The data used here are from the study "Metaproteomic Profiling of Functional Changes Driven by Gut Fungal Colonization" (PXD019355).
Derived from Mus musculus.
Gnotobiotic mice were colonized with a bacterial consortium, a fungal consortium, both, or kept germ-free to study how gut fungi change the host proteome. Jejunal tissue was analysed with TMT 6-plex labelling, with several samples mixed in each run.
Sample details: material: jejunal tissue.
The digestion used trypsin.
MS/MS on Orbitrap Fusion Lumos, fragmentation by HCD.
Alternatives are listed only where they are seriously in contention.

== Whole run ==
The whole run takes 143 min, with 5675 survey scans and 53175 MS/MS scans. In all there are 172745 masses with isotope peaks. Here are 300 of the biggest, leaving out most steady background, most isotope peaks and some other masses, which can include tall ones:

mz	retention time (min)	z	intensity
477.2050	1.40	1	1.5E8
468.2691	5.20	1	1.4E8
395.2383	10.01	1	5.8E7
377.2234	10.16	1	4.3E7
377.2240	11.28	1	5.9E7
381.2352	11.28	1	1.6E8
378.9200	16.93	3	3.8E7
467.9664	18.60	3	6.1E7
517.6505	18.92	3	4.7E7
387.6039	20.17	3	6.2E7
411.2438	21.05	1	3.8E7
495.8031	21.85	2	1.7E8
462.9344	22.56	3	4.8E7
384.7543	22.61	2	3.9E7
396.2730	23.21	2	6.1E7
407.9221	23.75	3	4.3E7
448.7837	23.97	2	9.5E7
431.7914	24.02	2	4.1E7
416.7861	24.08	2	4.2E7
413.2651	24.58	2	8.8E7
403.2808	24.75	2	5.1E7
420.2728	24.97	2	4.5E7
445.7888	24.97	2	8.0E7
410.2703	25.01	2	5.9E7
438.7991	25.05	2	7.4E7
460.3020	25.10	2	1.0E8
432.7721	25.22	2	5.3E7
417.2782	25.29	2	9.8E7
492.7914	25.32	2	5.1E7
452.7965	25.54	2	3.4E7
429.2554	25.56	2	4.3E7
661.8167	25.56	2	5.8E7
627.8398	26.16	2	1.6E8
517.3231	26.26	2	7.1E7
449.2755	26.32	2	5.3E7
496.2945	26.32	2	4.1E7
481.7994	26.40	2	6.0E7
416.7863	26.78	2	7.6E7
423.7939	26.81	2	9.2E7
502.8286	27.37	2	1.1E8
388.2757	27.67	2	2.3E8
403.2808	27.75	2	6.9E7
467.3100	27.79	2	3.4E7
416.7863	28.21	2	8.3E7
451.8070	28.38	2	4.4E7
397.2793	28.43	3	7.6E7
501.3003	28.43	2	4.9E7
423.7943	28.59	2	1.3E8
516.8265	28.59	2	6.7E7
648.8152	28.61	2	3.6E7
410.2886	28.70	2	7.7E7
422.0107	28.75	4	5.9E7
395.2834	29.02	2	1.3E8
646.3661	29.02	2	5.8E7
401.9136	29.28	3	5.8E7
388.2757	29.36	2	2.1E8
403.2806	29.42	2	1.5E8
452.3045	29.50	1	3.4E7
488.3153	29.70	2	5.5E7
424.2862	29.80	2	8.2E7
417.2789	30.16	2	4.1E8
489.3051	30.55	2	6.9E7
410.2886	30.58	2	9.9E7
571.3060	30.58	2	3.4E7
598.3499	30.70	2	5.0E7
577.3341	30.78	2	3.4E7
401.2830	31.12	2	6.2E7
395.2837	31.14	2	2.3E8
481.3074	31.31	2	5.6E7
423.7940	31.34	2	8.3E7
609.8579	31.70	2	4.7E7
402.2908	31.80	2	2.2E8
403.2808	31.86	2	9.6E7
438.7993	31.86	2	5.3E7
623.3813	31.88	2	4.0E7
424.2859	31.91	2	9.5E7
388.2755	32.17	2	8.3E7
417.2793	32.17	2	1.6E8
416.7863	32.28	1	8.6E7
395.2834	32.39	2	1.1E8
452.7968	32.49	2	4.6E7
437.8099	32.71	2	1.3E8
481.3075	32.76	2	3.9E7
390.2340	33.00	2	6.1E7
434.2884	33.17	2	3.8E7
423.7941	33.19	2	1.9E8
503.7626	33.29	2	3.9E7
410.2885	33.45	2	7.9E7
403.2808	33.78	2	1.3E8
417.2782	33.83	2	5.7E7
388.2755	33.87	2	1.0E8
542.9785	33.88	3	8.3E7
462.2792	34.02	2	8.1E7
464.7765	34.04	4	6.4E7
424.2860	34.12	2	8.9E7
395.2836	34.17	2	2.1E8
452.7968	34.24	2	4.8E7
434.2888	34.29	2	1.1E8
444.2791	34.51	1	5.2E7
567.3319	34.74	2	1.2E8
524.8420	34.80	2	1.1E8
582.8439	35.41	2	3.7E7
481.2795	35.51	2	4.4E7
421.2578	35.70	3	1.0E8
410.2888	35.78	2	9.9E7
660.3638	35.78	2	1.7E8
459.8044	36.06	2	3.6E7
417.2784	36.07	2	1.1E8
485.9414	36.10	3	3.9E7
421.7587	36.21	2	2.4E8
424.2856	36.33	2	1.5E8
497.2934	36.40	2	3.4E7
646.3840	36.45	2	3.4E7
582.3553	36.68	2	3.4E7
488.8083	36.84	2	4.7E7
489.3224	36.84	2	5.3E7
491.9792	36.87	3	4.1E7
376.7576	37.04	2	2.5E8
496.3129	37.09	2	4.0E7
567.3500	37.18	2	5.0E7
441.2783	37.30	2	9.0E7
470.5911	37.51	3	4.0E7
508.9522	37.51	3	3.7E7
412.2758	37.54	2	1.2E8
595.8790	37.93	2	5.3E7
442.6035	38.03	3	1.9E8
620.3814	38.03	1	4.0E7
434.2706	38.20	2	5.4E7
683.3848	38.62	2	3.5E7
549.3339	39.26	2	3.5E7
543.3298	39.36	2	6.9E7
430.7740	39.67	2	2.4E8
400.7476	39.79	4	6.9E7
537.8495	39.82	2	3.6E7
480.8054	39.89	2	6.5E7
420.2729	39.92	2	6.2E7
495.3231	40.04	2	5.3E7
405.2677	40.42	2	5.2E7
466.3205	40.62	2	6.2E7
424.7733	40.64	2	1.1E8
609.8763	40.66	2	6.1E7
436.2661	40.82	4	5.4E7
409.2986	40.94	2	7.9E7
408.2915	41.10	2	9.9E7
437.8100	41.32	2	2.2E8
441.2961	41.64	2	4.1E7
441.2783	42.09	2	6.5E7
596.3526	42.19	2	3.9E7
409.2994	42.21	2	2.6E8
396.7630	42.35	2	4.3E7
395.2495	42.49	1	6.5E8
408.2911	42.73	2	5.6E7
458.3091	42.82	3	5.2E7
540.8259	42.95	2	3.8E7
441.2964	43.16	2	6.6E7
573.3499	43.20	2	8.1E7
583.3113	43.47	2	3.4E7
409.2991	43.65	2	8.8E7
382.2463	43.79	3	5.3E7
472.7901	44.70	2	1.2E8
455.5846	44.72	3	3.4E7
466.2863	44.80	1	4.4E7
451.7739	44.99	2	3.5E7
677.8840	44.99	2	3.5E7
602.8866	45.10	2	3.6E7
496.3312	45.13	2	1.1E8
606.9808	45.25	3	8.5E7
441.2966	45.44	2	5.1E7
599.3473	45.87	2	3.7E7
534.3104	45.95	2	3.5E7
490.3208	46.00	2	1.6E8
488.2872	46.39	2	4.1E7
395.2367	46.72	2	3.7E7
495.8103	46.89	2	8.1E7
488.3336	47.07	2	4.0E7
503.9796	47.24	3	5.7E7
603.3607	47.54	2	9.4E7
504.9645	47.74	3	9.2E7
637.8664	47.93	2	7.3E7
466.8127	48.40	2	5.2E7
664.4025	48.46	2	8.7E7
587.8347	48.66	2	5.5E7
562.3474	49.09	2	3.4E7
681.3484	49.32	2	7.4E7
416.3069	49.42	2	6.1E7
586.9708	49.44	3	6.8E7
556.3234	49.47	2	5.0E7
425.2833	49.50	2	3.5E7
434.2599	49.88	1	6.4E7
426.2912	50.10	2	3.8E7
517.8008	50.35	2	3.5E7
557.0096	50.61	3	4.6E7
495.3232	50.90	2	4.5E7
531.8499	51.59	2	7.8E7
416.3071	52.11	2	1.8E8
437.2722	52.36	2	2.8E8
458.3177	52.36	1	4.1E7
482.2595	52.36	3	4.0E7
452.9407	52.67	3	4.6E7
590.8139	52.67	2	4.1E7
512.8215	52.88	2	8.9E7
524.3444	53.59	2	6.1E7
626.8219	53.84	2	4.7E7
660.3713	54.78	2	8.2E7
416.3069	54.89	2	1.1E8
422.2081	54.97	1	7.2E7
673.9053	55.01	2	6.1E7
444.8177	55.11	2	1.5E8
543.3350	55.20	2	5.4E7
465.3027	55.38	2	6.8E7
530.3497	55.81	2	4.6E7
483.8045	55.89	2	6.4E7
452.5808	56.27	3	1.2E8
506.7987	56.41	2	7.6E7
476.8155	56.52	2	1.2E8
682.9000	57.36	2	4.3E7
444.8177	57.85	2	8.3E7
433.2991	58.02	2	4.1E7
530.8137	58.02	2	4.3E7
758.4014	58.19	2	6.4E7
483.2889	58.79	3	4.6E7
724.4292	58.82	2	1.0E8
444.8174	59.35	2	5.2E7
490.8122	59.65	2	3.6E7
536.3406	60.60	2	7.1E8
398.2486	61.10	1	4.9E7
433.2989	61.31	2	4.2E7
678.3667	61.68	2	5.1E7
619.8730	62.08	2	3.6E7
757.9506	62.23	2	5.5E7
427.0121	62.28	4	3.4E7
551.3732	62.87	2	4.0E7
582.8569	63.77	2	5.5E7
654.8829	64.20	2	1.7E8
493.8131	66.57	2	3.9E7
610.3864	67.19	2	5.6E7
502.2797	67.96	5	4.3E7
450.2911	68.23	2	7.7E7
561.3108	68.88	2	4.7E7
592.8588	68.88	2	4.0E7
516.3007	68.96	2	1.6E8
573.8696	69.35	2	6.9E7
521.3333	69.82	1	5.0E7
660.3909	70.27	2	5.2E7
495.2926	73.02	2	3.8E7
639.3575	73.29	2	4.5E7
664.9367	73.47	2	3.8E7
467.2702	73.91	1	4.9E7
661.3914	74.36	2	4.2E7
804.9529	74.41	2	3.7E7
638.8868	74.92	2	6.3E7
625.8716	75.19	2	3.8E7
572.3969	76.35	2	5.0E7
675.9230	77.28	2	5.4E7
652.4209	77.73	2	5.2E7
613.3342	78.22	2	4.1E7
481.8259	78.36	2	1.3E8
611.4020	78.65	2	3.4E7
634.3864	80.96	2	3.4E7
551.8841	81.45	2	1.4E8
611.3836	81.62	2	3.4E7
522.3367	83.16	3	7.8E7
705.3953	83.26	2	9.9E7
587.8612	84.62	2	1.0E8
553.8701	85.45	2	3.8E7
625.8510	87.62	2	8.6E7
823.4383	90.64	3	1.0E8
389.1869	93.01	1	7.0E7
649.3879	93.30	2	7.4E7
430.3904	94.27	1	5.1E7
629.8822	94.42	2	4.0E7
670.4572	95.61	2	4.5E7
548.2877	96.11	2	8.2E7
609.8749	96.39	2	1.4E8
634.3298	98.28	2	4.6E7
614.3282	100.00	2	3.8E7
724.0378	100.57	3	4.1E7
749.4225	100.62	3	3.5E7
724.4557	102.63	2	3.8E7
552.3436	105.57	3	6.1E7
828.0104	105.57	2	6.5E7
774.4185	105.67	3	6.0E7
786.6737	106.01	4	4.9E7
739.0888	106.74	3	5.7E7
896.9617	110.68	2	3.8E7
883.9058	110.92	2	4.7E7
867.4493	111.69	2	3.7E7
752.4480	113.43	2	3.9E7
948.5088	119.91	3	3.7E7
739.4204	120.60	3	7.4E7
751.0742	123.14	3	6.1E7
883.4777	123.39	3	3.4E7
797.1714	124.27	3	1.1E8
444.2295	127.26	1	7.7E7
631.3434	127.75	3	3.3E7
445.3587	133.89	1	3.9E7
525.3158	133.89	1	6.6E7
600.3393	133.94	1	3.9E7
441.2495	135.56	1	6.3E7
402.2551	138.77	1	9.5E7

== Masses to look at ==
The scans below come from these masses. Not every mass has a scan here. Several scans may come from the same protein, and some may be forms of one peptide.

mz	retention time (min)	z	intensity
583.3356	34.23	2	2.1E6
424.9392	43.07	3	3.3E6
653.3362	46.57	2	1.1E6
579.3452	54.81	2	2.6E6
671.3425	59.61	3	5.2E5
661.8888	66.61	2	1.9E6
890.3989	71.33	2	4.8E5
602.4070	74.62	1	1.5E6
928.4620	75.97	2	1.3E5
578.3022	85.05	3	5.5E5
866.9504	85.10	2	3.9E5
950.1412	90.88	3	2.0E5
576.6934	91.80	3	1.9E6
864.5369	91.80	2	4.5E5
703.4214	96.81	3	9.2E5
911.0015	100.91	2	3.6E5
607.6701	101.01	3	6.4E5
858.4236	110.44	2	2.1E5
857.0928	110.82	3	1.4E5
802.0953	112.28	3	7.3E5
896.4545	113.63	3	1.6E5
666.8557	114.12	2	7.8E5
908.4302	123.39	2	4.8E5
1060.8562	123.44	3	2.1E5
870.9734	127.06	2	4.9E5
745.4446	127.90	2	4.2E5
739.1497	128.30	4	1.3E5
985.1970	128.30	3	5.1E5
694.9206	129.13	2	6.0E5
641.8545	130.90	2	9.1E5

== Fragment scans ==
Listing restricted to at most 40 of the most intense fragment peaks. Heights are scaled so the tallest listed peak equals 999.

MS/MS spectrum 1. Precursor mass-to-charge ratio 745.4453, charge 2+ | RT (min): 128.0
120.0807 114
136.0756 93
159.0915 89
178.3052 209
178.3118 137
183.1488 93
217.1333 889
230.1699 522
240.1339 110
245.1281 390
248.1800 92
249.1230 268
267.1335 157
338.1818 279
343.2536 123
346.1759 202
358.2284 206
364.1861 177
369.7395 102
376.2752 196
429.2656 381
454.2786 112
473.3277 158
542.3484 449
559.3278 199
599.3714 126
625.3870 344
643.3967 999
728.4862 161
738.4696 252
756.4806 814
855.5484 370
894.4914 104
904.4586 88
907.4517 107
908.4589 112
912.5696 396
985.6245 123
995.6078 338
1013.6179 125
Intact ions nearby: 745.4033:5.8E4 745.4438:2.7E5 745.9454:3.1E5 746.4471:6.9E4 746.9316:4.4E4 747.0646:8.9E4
Labelled peaks: imm F (120.08); int. PF-CO (217.13); tag ion (230.17); int. PF (245.13); y2-H2O (249.12); y2 (267.13); y3-H2O (346.18); b1 (358.23); y3 (364.19); b2 (429.27); b3 (542.35); b4-H2O (625.39); b4 (643.40); a5 (728.49); b5-H2O (738.47); b5 (756.48); b6 (855.55); b7 (912.57); a8 (985.62); b8-H2O (995.61); b8 (1013.62)
Top candidate: (+229.16)-QALTIVGTLPFT
Confidence: secure, 99%

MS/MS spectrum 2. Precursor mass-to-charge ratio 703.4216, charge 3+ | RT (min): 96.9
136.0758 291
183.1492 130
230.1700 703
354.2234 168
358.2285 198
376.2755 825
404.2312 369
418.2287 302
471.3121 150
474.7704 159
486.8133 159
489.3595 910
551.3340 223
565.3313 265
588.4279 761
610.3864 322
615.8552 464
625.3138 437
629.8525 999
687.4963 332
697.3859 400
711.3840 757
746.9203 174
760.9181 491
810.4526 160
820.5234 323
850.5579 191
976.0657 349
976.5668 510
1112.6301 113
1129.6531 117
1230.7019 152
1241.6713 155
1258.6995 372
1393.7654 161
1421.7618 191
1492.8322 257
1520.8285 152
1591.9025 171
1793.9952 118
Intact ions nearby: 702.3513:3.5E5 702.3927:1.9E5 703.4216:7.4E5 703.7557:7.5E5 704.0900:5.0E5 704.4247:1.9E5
Labelled peaks: imm Y (136.08); tag ion (230.17); b4-NH3^2 (354.22); b1 (358.23); y1 (376.28); b2 (471.31); y2 (489.36); b7^2 (565.33); y3 (588.43); b3-NH3 (610.39); b8^2 (629.85); y4 (687.50); b9^2 (711.38); b10^2 (760.92); b11^2 (810.45); b5-NH3 (820.52); y5 (850.56); b7-NH3 (1112.63); b7 (1129.65); a8 (1230.70); b8-NH3 (1241.67); b8 (1258.70); a9 (1393.77); b9 (1421.76); a10 (1492.83); b10 (1520.83)
Top candidate: (+229.16)-QLRPLYEEYVVLK(+229.16)
Confidence: secure, 99%

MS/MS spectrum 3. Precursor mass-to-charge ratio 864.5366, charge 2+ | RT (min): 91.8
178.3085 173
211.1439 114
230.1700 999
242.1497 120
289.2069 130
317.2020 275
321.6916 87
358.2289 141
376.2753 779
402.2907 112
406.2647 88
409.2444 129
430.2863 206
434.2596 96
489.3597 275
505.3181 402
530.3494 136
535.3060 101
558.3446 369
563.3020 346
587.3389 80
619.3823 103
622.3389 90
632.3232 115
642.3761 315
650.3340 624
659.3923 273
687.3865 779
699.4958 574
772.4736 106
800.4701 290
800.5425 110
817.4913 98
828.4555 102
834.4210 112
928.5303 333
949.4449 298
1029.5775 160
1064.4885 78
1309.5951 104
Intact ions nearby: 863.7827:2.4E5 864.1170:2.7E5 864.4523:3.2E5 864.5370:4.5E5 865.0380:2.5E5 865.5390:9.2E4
Labelled peaks: int. PI (211.14); tag ion (230.17); int. LQ (242.15); a1 (289.21); b1 (317.20); y1 (376.28); a2 (402.29); b2 (430.29); y2 (489.36); a3 (530.35); b3 (558.34); a4 (659.39); b4 (687.39); y4 (699.50); a5 (772.47); b5 (800.47); y5 (800.54); b6 (928.53); b7 (1029.58)
Top candidate: (+229.16)-SLQEIQTPIIK(+229.16)
Confidence: secure, 99%

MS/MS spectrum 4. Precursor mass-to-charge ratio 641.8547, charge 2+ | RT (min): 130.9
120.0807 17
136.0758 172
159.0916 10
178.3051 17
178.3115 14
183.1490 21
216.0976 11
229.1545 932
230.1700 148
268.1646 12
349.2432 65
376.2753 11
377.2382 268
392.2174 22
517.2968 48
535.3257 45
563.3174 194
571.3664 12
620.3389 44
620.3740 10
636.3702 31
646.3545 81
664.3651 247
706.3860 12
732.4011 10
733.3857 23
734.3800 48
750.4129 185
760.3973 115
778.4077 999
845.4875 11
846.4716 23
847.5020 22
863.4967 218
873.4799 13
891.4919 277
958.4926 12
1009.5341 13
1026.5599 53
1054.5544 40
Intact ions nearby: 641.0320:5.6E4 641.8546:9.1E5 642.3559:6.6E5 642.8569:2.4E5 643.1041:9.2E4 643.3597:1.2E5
Labelled peaks: imm F (120.08); imm Y (136.08); imm W (159.09); int. TN (216.10); y2 (229.15); tag ion (230.17); a1 (349.24); b1 (377.24); y3 (392.22); a2 (535.33); b2 (563.32); a3 (636.37); b3-H2O (646.35); b3 (664.37); a4 (750.41); b4-H2O (760.40); b4 (778.41); a5 (863.50); b5-H2O (873.48); b5 (891.49); a6 (1026.56); b6 (1054.55)
Top candidate: (+229.16)-FWTNLYPL
Confidence: secure, 99%

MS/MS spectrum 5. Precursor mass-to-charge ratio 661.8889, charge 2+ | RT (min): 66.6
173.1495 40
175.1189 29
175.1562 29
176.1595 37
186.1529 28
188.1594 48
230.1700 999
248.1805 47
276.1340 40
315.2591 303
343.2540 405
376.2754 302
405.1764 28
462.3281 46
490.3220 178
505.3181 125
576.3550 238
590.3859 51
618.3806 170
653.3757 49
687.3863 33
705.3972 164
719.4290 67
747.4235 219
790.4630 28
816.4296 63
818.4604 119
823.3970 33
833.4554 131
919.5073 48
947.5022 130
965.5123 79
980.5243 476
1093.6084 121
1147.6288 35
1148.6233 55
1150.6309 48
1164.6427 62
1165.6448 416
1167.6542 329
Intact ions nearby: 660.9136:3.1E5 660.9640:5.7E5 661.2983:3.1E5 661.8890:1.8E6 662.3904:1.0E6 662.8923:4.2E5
Labelled peaks: tag ion (230.17); int. FQ (276.13); a1 (315.26); b1 (343.25); y1 (376.28); int. FQE (405.18); a2 (462.33); b2 (490.32); y2 (505.32); y3 (576.36); a3 (590.39); b3 (618.38); p-NH3^2 (653.38); y4-H2O (687.39); y4 (705.40); a4 (719.43); b4 (747.42); a5 (790.46); y5-NH3 (816.43); b5 (818.46); y5 (833.46); a6 (919.51); b6 (947.50); y6 (980.52)
Top candidate: (+229.16)-IFQEAEK(+229.16)
Confidence: secure, 99%

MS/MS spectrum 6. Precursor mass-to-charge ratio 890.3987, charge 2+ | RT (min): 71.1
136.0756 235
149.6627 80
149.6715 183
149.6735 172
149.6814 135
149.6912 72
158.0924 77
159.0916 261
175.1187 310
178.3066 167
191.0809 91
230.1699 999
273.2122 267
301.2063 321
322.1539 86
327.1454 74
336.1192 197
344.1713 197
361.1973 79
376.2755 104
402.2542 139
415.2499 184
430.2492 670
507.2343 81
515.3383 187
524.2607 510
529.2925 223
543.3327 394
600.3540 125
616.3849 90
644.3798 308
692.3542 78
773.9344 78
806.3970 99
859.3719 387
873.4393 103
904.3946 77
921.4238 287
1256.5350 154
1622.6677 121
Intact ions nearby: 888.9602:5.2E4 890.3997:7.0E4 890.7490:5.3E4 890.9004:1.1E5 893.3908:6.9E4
Labelled peaks: imm Y (136.08); y1-NH3 (158.09); imm W (159.09); y1 (175.12); tag ion (230.17); a1 (273.21); b1 (301.21); int. DYG (336.12); y2-NH3 (344.17); y2 (361.20); b2 (415.25); y3-NH3 (507.23); y3 (524.26); b3 (529.29); b4 (692.35); b5 (806.40); y6 (859.37); b6-NH3 (904.39); b6 (921.42); b9 (1256.54)
Top candidate: (+229.16)-ANNYNDYGDYWR
Confidence: secure, 99%

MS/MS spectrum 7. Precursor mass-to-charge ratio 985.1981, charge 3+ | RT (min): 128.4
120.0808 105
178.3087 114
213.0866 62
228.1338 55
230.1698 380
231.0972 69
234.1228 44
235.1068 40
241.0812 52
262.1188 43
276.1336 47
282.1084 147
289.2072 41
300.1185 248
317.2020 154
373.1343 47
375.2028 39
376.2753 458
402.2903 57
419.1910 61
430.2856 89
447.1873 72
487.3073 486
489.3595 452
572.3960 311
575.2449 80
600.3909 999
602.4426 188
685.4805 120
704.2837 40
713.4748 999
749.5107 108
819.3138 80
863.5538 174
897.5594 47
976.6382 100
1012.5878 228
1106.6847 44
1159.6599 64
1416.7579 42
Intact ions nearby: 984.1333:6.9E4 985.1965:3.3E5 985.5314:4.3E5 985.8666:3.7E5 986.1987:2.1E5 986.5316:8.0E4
Labelled peaks: imm F (120.08); int. ET-H2O (213.09); int. IN (228.13); tag ion (230.17); int. ET (231.10); int. NF-CO (234.12); int. NF (262.12); int. FQ (276.13); int. PSD-H2O (282.11); a1 (289.21); int. PSD (300.12); b1 (317.20); int. QED (373.13); int. INF (375.20); y1 (376.28); a2 (402.29); b2 (430.29); int. PSDF (447.19); b3 (487.31); y2 (489.36); a4 (572.40); int. PSDFQ (575.24); b4 (600.39); y3 (602.44); a5 (685.48); int. PSDFQE (704.28); b5 (713.47); y4 (749.51); y5 (863.55); b7 (897.56); y6 (976.64); b8 (1012.59); b9 (1159.66); b11 (1416.76)
Top candidate: (+229.16)-SIGLLPSDFQEDSETEINFLLK(+229.16)
Confidence: secure, 99%

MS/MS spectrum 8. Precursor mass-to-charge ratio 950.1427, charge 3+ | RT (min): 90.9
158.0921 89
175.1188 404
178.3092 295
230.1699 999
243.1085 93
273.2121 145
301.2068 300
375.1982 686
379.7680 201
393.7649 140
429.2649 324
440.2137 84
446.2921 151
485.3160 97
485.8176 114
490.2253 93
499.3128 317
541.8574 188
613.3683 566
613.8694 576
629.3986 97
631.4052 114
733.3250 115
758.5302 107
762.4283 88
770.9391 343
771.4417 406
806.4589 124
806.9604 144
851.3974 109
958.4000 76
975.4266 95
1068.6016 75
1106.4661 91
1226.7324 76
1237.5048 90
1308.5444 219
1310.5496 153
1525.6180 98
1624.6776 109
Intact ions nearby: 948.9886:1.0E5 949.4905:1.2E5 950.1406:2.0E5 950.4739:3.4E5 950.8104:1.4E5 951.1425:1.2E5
Labelled peaks: y1-NH3 (158.09); y1 (175.12); tag ion (230.17); int. NQ (243.11); a1 (273.21); b1 (301.21); y3 (375.20); b3^2 (393.76); b2 (429.26); int. PNID (440.21); y4 (490.23); b5^2 (499.31); b7^2 (613.37); b7^2 iso1 (613.87); y6 (733.33); a3 (758.53); b10-NH3^2 (762.43); b10^2 (770.94); b10^2 iso1 (771.44); b11^2 (806.46); b11^2 iso1 (806.96); y8-NH3 (958.40); y8 (975.43); y9 (1106.47); y10 (1237.50); y11 (1308.54)
Top candidate: (+229.16)-AQK(+229.16)PNIDVTDAMMNQGWDAER
Confidence: secure, 99%

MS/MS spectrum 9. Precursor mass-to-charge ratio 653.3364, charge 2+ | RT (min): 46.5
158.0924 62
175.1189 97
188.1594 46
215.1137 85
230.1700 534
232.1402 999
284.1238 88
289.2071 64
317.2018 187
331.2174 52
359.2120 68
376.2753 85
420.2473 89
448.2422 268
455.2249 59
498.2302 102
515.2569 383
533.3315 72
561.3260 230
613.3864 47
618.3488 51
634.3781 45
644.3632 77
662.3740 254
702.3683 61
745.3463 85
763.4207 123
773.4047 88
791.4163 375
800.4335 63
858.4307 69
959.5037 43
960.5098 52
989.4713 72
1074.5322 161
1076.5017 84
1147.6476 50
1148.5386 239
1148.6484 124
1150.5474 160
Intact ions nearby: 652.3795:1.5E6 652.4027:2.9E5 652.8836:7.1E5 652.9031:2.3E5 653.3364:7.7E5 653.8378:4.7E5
Labelled peaks: y1-NH3 (158.09); y1 (175.12); y2-NH3 (215.11); tag ion (230.17); y2 (232.14); int. PAD (284.12); a1 (289.21); b1 (317.20); a2 (420.25); b2 (448.24); y5-NH3 (498.23); y5 (515.26); a3 (533.33); b3 (561.33); a4 (634.38); b4-H2O (644.36); b4 (662.37); y7 (745.35); a5 (763.42); b5-H2O (773.40); b5 (791.42); y8 (858.43); b7 (959.50); y9 (989.47); b8 (1074.53)
Top candidate: (+229.16)-SMLTEPADGR
Confidence: secure, 99%

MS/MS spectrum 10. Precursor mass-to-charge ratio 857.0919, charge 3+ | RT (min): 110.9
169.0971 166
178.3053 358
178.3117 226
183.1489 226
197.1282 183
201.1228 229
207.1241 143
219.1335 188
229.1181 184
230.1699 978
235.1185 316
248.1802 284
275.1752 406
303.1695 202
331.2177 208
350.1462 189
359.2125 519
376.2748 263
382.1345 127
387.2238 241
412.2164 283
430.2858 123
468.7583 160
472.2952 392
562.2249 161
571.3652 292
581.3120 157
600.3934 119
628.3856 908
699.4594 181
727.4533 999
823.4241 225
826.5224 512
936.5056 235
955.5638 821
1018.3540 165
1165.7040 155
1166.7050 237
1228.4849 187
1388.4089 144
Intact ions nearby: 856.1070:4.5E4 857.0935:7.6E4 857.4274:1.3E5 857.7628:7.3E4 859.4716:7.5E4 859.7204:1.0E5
Labelled peaks: int. PA (169.10); y2-H2O (201.12); int. PH-CO (207.12); y2 (219.13); int. VE (229.12); tag ion (230.17); int. PH (235.12); a1 (331.22); int. PHD (350.15); b1 (359.21); int. HDE (382.13); y4 (387.22); b2 (472.30); b3 (571.37); a4 (600.39); b4 (628.39); a5 (699.46); b5 (727.45); b6 (826.52); b7 (955.56); b9 (1165.70)
Top candidate: (+229.16)-EIVGVVEPLPHDETYC(+57.02)DPASL
Confidence: secure, 99%

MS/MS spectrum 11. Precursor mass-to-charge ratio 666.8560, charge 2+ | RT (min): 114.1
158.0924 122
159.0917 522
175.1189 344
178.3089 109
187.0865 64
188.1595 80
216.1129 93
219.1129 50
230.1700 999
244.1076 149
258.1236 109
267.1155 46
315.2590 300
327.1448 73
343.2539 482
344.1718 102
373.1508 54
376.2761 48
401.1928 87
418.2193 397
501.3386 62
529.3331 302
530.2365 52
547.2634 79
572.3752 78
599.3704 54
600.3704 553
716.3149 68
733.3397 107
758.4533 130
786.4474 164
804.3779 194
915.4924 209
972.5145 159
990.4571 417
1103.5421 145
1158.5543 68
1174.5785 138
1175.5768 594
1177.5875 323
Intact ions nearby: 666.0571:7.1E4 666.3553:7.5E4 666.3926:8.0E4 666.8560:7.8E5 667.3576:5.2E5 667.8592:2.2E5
Labelled peaks: y1-NH3 (158.09); imm W (159.09); y1 (175.12); int. GW-CO (216.11); tag ion (230.17); int. GW (244.11); int. WA (258.12); a1 (315.26); b1 (343.25); y2-NH3 (344.17); int. WEG (373.15); y3-NH3 (401.19); y3 (418.22); a2 (501.34); b2 (529.33); y4-NH3 (530.24); y4 (547.26); a3 (572.38); b3 (600.37); y5-NH3 (716.31); y5 (733.34); a4 (758.45); b4 (786.45); y6 (804.38); b5 (915.49); b6 (972.51); y7 (990.46)
Top candidate: (+229.16)-LWAWEGWR
Confidence: secure, 99%

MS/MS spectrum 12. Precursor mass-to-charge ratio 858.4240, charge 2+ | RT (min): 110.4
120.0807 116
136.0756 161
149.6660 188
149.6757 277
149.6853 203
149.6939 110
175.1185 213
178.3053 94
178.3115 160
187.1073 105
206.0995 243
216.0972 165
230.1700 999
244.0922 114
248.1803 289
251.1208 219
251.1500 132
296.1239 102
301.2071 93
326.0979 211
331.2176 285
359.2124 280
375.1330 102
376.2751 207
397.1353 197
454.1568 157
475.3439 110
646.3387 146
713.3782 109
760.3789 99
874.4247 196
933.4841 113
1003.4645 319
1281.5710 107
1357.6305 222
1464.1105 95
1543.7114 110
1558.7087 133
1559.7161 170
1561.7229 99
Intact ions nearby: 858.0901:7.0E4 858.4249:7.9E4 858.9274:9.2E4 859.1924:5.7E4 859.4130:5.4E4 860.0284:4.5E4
Labelled peaks: imm F (120.08); y1 (175.12); tag ion (230.17); a1 (331.22); b1 (359.21); int. NEM (375.13); b3 (646.34); y5 (713.38); b4 (760.38); b5 (874.42); b6 (1003.46); b8 (1281.57); y10 (1357.63)
Top candidate: (+229.16)-EWTNNEMFLFR
Confidence: secure, 99%

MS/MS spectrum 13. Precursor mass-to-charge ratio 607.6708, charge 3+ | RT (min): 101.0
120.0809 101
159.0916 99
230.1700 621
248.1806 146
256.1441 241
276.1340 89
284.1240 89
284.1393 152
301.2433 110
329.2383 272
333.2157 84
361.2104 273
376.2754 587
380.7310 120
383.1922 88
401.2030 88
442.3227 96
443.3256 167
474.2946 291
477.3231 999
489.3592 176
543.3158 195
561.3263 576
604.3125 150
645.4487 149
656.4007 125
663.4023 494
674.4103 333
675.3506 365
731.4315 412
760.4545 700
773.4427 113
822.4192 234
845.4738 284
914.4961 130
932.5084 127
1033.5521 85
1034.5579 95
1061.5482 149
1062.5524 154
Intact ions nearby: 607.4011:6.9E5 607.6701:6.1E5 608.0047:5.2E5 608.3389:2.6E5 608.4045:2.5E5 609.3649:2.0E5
Labelled peaks: imm W (159.09); tag ion (230.17); int. PW-CO (256.14); int. PW (284.14); a1 (333.22); b1 (361.21); y1 (376.28); y4^2 (380.73); b2 (474.29); y2 (477.32); b3-H2O (543.32); b3 (561.33); b4-H2O (656.40); y3 (663.40); b4 (674.41); b5 (731.43); y4 (760.45); b6 (845.47); b7-H2O (914.50); b7 (932.51); a8 (1033.55); a8 iso1 (1034.56); b8 (1061.55); b8 iso1 (1062.55)
Top candidate: (+229.16)-MLSLGNSEPWTK(+229.16)
Confidence: secure, 99%

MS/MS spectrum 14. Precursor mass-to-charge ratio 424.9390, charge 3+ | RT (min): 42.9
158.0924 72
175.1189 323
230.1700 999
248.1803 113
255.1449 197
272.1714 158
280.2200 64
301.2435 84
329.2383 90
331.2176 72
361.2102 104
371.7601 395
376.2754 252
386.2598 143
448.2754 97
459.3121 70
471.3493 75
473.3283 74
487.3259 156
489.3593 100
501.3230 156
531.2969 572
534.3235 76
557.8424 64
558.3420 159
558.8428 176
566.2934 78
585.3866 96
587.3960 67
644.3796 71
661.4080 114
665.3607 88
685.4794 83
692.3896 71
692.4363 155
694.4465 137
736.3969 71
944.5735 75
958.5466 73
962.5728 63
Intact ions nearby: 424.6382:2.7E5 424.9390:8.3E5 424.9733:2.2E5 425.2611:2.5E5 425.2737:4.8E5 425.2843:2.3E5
Labelled peaks: y1-NH3 (158.09); y1 (175.12); tag ion (230.17); y2-NH3 (255.14); y2 (272.17); a1 (301.24); b1 (329.24); y4^2 (371.76); b5^2 (501.32); b3 (531.30); b4 (644.38); y6 (944.57)
Top candidate: (+229.16)-VSDLK(+229.16)PR
Confidence: secure, 98%

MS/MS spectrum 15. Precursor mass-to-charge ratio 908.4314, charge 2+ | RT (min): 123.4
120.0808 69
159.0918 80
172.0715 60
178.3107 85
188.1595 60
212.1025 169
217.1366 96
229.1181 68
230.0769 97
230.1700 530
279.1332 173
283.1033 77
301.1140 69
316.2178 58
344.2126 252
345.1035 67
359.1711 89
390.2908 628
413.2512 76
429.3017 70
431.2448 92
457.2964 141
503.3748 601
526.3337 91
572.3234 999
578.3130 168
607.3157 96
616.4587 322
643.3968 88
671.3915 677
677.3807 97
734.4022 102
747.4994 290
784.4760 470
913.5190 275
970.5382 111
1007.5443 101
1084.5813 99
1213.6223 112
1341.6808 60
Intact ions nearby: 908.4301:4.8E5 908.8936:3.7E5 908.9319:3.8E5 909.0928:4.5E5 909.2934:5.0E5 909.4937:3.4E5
Labelled peaks: imm F (120.08); imm W (159.09); tag ion (230.17); y2 (279.13); a1 (316.22); b1 (344.21); b2 (431.24); b3 (578.31); b4 (677.38); b5 (734.40)
Top candidate: (+229.16)-NSFVGWNTEWSPY
Confidence: favoured, 70%

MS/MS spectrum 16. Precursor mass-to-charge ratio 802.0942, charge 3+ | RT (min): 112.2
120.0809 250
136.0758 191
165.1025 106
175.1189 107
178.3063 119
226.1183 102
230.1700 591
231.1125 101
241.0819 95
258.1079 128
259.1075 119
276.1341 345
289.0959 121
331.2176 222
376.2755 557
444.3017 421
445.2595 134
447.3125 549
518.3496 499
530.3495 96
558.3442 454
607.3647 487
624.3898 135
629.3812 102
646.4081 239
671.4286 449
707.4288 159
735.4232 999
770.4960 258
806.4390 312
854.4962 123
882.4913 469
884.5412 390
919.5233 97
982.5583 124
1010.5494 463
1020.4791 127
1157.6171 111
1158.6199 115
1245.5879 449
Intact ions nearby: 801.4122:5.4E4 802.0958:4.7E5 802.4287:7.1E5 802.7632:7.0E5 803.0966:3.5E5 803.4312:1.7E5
Labelled peaks: imm F (120.08); imm Y (136.08); tag ion (230.17); int. QE (258.11); int. QF (276.13); int. C(+57.02)Q (289.10); b1 (331.22); y1 (376.28); b2 (444.30); y2 (447.31); y3 (518.35); b3 (607.36); y4-NH3 (629.38); y4 (646.41); a4 (707.43); b4 (735.42); y5 (806.44); a5 (854.50); b5 (882.49); y6 (919.52); a6 (982.56); b6 (1010.55); b7 (1157.62); b7 iso1 (1158.62)
Top candidate: (+229.16)-TIYQFQFQEALC(+57.02)QAAK(+229.16)
Confidence: secure, 99%
Looks chimeric with: (+229.16)-TNLIVNYLPQNMTQEELR (3+), giving y1 (175.12); b2 (445.26); b3 (558.34); b4 (671.43); b5 (770.50); b6 (884.54); y8 (1020.48); y10 (1245.59)

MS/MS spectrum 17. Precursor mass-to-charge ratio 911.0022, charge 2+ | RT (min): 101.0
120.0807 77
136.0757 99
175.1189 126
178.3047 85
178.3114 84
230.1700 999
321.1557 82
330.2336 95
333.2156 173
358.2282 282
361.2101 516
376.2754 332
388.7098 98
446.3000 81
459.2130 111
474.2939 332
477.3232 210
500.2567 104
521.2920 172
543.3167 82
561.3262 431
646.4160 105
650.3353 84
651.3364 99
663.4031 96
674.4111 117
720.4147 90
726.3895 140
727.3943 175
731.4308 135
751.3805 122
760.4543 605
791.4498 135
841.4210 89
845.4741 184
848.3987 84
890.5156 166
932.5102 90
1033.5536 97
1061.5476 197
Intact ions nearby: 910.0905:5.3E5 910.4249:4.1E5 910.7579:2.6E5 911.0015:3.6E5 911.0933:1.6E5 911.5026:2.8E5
The same neutral mass as scan 13, at another charge and at about the same time. Shared peaks include that scan's b5, b6, b7, b8, y1, y2, y3 and y4.
Labelled peaks: tag ion (230.17); a1 (333.22); b1 (361.21); y1 (376.28); a2 (446.30); b2 (474.29); y2 (477.32); b3-H2O (543.32); b3 (561.33); a4 (646.42); y3 (663.40); b4 (674.41); b5 (731.43); y4 (760.45); b6 (845.47); b7 (932.51); a8 (1033.55); b8 (1061.55)
Top candidate: (+229.16)-MLSLGNSEPWTK(+229.16)
Confidence: secure, 99%

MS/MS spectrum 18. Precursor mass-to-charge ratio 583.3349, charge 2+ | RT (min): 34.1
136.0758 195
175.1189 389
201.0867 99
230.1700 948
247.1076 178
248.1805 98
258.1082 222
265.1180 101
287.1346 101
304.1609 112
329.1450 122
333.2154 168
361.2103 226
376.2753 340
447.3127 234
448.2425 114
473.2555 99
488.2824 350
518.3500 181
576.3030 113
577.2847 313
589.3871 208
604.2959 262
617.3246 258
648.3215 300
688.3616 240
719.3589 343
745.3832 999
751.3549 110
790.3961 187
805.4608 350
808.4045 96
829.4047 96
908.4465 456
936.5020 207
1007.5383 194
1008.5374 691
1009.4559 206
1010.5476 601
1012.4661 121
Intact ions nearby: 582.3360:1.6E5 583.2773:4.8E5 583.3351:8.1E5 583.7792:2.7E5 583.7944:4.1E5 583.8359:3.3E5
Labelled peaks: tag ion (230.17); a1 (333.22); b1 (361.21); y1 (376.28); y2 (447.31); b2 (448.24); y3 (518.35); b3 (577.28); y4 (589.39); b4 (648.32); b5 (719.36); b6 (790.40); y6 (805.46)
Top candidate: (+229.16)-MSEAAAK(+229.16)
Confidence: secure, 99%

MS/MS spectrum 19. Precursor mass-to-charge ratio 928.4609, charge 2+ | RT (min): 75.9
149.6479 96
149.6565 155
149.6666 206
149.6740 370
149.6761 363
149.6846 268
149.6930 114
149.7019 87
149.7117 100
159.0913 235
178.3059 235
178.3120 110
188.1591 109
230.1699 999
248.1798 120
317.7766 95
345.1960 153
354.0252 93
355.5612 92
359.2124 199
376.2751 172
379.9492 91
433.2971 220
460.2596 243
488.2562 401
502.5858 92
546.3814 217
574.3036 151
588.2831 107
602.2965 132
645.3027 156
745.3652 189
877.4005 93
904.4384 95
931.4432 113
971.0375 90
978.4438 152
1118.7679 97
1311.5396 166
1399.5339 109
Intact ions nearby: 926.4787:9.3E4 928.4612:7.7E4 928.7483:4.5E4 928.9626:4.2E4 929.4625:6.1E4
Labelled peaks: tag ion (230.17); b1 (359.21); y1 (376.28); y2 (433.30); a2 (460.26); b2 (488.26); y3 (546.38); a3 (574.30); b3 (602.30)
Top candidate: (+229.16)-EENPYDSMDIGK(+229.16)
Confidence: secure, 99%

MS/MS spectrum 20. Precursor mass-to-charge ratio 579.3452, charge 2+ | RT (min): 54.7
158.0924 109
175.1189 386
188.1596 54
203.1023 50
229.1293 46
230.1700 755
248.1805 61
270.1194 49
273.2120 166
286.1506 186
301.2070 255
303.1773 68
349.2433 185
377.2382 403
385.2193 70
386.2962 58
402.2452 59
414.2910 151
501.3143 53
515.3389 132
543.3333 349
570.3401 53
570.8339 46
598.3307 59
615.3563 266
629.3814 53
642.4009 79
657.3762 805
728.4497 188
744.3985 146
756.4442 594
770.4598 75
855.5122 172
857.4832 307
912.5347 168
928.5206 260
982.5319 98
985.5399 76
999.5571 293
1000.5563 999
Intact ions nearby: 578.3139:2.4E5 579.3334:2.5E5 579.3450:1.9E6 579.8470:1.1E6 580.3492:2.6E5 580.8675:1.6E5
Labelled peaks: y1-NH3 (158.09); y1 (175.12); y2-NH3 (229.13); tag ion (230.17); a1 (273.21); y3-NH3 (286.15); b1 (301.21); y3 (303.18); y4-NH3 (385.22); a2 (386.30); y4 (402.25); b2 (414.29); y5 (501.31); a3 (515.34); b3 (543.33); p-H2O^2 (570.34); p-NH3^2 (570.83); y6-NH3 (598.33); y6 (615.36); a4 (629.38); b4 (657.38); a5 (728.45); y7 (744.40); b5 (756.44); b6 (855.51); y8 (857.48); b7 (912.53)
Top candidate: (+229.16)-ALENVVGAR
Confidence: secure, 99%

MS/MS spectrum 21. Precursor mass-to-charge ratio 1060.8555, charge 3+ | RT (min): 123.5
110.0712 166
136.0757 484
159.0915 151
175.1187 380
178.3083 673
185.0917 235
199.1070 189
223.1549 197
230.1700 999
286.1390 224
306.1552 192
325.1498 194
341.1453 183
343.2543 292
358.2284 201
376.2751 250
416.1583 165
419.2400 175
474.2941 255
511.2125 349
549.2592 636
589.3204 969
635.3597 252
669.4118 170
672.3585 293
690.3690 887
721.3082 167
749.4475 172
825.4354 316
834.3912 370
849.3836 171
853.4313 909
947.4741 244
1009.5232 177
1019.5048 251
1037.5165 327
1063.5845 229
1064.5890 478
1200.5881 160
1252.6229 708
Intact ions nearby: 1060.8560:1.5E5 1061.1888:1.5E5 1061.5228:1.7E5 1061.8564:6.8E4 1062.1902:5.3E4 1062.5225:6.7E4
Labelled peaks: imm H (110.07); imm Y (136.08); imm W (159.09); y1 (175.12); int. PS (185.09); int. PT (199.11); tag ion (230.17); int. SPT (286.14); int. PAH (306.16); b1 (343.25); int. PTGC(+57.02) (416.16); int. LPAH (419.24); b2 (474.29); y4 (549.26); b3 (589.32); b4-H2O (672.36); b4 (690.37); y6 (721.31); a5 (825.44); y7 (834.39); b5 (853.43); y8 (947.47); a7 (1009.52); b7-H2O (1019.50); b7 (1037.52); b8 (1200.59); y11 (1252.62)
Top candidate: (+229.16)-LMDTYPSYISPTGC(+57.02)LPAHLLGDMWGR
Confidence: secure, 99%

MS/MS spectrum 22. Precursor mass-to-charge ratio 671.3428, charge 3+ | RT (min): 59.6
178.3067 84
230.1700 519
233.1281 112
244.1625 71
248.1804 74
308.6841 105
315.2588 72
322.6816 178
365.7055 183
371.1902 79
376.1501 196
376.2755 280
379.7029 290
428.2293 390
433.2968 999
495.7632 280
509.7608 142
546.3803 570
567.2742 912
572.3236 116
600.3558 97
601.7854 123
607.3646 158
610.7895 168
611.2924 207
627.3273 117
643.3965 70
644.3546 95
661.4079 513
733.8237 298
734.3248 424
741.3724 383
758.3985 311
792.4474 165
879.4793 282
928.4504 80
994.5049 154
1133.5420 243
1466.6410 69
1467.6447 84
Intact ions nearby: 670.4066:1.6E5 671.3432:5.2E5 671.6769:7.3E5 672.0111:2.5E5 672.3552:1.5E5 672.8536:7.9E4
Against scan 19, the neutral mass is about 156.10 Da heavier. Recurring here: scan 19's y1, y2 and y3. Moved by the same mass: that scan's b2 to 644.35 (b3 here), b3 to 758.40 (b4 here).
Labelled peaks: tag ion (230.17); b3^2 (322.68); b4-NH3^2 (371.19); int. PYD (376.15); y1 (376.28); b4^2 (379.70); b5^2 (428.23); y2 (433.30); b6^2 (509.76); y3 (546.38); b7^2 (567.27); b8-H2O^2 (601.79); b8^2 (610.79); b8^2 iso1 (611.29); b3-NH3 (627.33); y4-H2O (643.40); b3 (644.35); y4 (661.41); b10^2 (733.82); b10^2 iso1 (734.32); b4-NH3 (741.37); b4 (758.40); y5 (792.45); y6 (879.48); y7 (994.50); b7 (1133.54); b10 (1466.64); b10 iso1 (1467.64)
Top candidate: (+229.16)-REENPYDSMDIGK(+229.16)
Confidence: secure, 99%

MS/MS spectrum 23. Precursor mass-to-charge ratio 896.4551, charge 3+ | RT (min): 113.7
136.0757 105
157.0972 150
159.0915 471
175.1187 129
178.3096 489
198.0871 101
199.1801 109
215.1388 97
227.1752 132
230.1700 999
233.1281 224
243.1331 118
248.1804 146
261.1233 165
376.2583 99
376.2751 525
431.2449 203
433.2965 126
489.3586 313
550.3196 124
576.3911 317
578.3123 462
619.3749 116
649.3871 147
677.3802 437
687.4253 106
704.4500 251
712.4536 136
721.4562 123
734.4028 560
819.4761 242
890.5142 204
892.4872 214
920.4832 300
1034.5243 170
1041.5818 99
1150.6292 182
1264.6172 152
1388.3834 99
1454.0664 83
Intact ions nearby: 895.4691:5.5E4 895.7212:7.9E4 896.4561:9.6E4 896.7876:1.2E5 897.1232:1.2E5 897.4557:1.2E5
Labelled peaks: imm Y (136.08); int. VG (157.10); imm W (159.09); tag ion (230.17); int. PY-CO (233.13); int. PY (261.12); y1 (376.28); b2 (431.24); y2 (489.36); a3 (550.32); y3 (576.39); b3 (578.31); a4 (649.39); b4 (677.38); y4-NH3 (687.43); y4 (704.45); b5 (734.40); y5 (819.48); y6 (890.51); a6 (892.49); b6 (920.48); b7 (1034.52); y8 (1150.63); b9 (1264.62)
Top candidate: (+229.16)-NSFVGWNTEWSPYADQSIK(+229.16)
Confidence: secure, 99%

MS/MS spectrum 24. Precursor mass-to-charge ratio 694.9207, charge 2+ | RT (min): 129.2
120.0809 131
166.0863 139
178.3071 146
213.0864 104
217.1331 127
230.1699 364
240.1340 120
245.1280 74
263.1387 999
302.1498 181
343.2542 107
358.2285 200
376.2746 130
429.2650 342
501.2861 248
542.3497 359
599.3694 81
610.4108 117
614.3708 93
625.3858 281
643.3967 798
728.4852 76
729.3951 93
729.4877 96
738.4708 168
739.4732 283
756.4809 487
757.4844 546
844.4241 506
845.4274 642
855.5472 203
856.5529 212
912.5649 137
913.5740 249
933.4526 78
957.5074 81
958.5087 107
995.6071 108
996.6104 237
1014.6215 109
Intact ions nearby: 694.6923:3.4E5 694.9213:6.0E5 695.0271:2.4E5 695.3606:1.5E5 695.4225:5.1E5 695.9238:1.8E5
Against scan 1, this peptide measures about 101.05 Da lighter. The peaks in common include scan 1's b1, b2, b3, b4, b5, b6 and b7. Moved by the same mass: scan 1's y2 to 166.09 (y1 here), y3 to 263.14 (y2 here).
Labelled peaks: imm F (120.08); y1 (166.09); tag ion (230.17); y2-H2O (245.13); y2 (263.14); b1 (358.23); b2 (429.27); b3 (542.35); b4-H2O (625.39); b4 (643.40); a5 (728.49); b5-H2O (738.47); b5 (756.48); b6 (855.55); b6 iso1 (856.55); b7 (912.56); b8-H2O (995.61)
Top candidate: (+229.16)-QALTIVGTLPF
Confidence: secure, 99%

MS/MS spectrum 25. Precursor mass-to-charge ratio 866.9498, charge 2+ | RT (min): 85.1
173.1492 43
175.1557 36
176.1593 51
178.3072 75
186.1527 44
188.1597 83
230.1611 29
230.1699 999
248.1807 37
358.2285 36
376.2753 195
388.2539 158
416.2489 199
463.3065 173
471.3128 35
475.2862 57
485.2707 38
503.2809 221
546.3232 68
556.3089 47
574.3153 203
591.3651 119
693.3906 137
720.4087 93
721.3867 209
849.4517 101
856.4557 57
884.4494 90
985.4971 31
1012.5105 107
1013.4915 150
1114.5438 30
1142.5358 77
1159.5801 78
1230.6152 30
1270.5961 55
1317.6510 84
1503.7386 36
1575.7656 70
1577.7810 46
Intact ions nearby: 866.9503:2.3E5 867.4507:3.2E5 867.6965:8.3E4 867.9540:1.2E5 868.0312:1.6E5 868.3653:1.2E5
Labelled peaks: tag ion (230.17); y1 (376.28); a1 (388.25); b1 (416.25); y2 (463.31); a2 (475.29); b2-H2O (485.27); b2 (503.28); a3 (546.32); b3-H2O (556.31); b3 (574.32); y3 (591.37); a4 (693.39); y4 (720.41); b4 (721.39); y5 (849.45); a5 (856.46); b5 (884.45); a6 (985.50); y6 (1012.51); b6 (1013.49); a7 (1114.54); b7 (1142.54); y7 (1159.58); y8 (1230.62); b8 (1270.60); y9 (1317.65)
Top candidate: (+229.16)-WSAFYEEQSK(+229.16)
Confidence: secure, 99%

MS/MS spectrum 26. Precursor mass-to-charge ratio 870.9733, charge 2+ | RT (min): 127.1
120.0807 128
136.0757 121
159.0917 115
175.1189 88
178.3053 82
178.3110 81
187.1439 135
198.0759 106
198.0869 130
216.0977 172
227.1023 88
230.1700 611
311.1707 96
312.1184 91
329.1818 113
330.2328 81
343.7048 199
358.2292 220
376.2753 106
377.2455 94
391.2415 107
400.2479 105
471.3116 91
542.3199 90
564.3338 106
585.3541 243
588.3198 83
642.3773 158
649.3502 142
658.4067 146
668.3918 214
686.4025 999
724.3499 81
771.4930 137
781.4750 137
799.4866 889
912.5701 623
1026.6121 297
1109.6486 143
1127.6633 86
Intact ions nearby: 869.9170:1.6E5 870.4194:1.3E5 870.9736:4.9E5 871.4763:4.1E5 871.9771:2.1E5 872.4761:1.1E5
Labelled peaks: imm Y (136.08); int. NT-H2O (198.09); int. NT (216.10); tag ion (230.17); int. LNT-H2O (311.17); int. LNT (329.18); a1 (330.23); b1 (358.23); b2 (471.31); b3 (585.35); a4 (658.41); b4-H2O (668.39); b4 (686.40); a5 (771.49); b5-H2O (781.48); b5 (799.49); b6 (912.57); b7 (1026.61); b8-H2O (1109.65); b8 (1127.66)
Top candidate: (+229.16)-QLNTILNTMSTIY
Confidence: secure, 99%

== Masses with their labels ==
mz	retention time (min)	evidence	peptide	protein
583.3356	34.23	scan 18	(+229.16)-MSEAAAK(+229.16)	Ace2
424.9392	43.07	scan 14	(+229.16)-VSDLK(+229.16)PR	Ace2
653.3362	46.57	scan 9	(+229.16)-SMLTEPADGR	Ace2
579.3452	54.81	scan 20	(+229.16)-ALENVVGAR	Ace2
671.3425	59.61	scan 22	(+229.16)-REENPYDSMDIGK(+229.16)	Ace2
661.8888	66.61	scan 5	(+229.16)-IFQEAEK(+229.16)	Ace2
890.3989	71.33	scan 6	(+229.16)-ANNYNDYGDYWR	Ace2
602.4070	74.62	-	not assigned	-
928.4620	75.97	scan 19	(+229.16)-EENPYDSMDIGK(+229.16)	Ace2
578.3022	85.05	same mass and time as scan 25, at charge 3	(+229.16)-WSAFYEEQSK(+229.16)	Ace2
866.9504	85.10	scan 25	(+229.16)-WSAFYEEQSK(+229.16)	Ace2
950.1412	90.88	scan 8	(+229.16)-AQK(+229.16)PNIDVTDAMMNQGWDAER	Ace2
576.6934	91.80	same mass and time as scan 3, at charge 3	(+229.16)-SLQEIQTPIIK(+229.16)	Ace2
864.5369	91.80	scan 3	(+229.16)-SLQEIQTPIIK(+229.16)	Ace2
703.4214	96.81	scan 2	(+229.16)-QLRPLYEEYVVLK(+229.16)	Ace2
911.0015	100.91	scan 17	(+229.16)-MLSLGNSEPWTK(+229.16)	Ace2
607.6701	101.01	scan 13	(+229.16)-MLSLGNSEPWTK(+229.16)	Ace2
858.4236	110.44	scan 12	(+229.16)-EWTNNEMFLFR	Ace2
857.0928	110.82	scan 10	(+229.16)-EIVGVVEPLPHDETYC(+57.02)DPASL	Ace2
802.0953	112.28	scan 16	(+229.16)-TIYQFQFQEALC(+57.02)QAAK(+229.16)	Ace2
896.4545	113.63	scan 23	(+229.16)-NSFVGWNTEWSPYADQSIK(+229.16)	Ace2
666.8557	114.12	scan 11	(+229.16)-LWAWEGWR	Ace2
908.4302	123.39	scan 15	(+229.16)-NSFVGWNTEWSPY (uncertain)	Ace2, if the peptide is right
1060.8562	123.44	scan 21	(+229.16)-LMDTYPSYISPTGC(+57.02)LPAHLLGDMWGR	Ace2
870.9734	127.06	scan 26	(+229.16)-QLNTILNTMSTIY	Ace2
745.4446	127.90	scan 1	(+229.16)-QALTIVGTLPFT	Ace2
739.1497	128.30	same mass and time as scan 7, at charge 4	(+229.16)-SIGLLPSDFQEDSETEINFLLK(+229.16)	Ace2
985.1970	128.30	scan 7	(+229.16)-SIGLLPSDFQEDSETEINFLLK(+229.16)	Ace2
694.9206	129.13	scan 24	(+229.16)-QALTIVGTLPF	Ace2
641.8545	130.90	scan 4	(+229.16)-FWTNLYPL	Ace2

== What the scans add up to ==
- Scans 1, 2, 3, 4, 5, 6, 7, 8, 9, 10, 11, 12, 13, 14, 16, 17, 18, 19, 20, 21, 22, 23, 24, 25 and 26: 24 peptides of Angiotensin-converting enzyme 2 (Ace2, Q8R0I0). These scans cover residues 62-78, 84-94, 115-127, 162-169, 175-187, 193-204, 248-281, 286-313, 331-340, 420-453, 483-503, 519-534, 557-577, 601-619, 634-644, 672-678 and 776-788 of its 805 residues. Scan 15 may belong here too.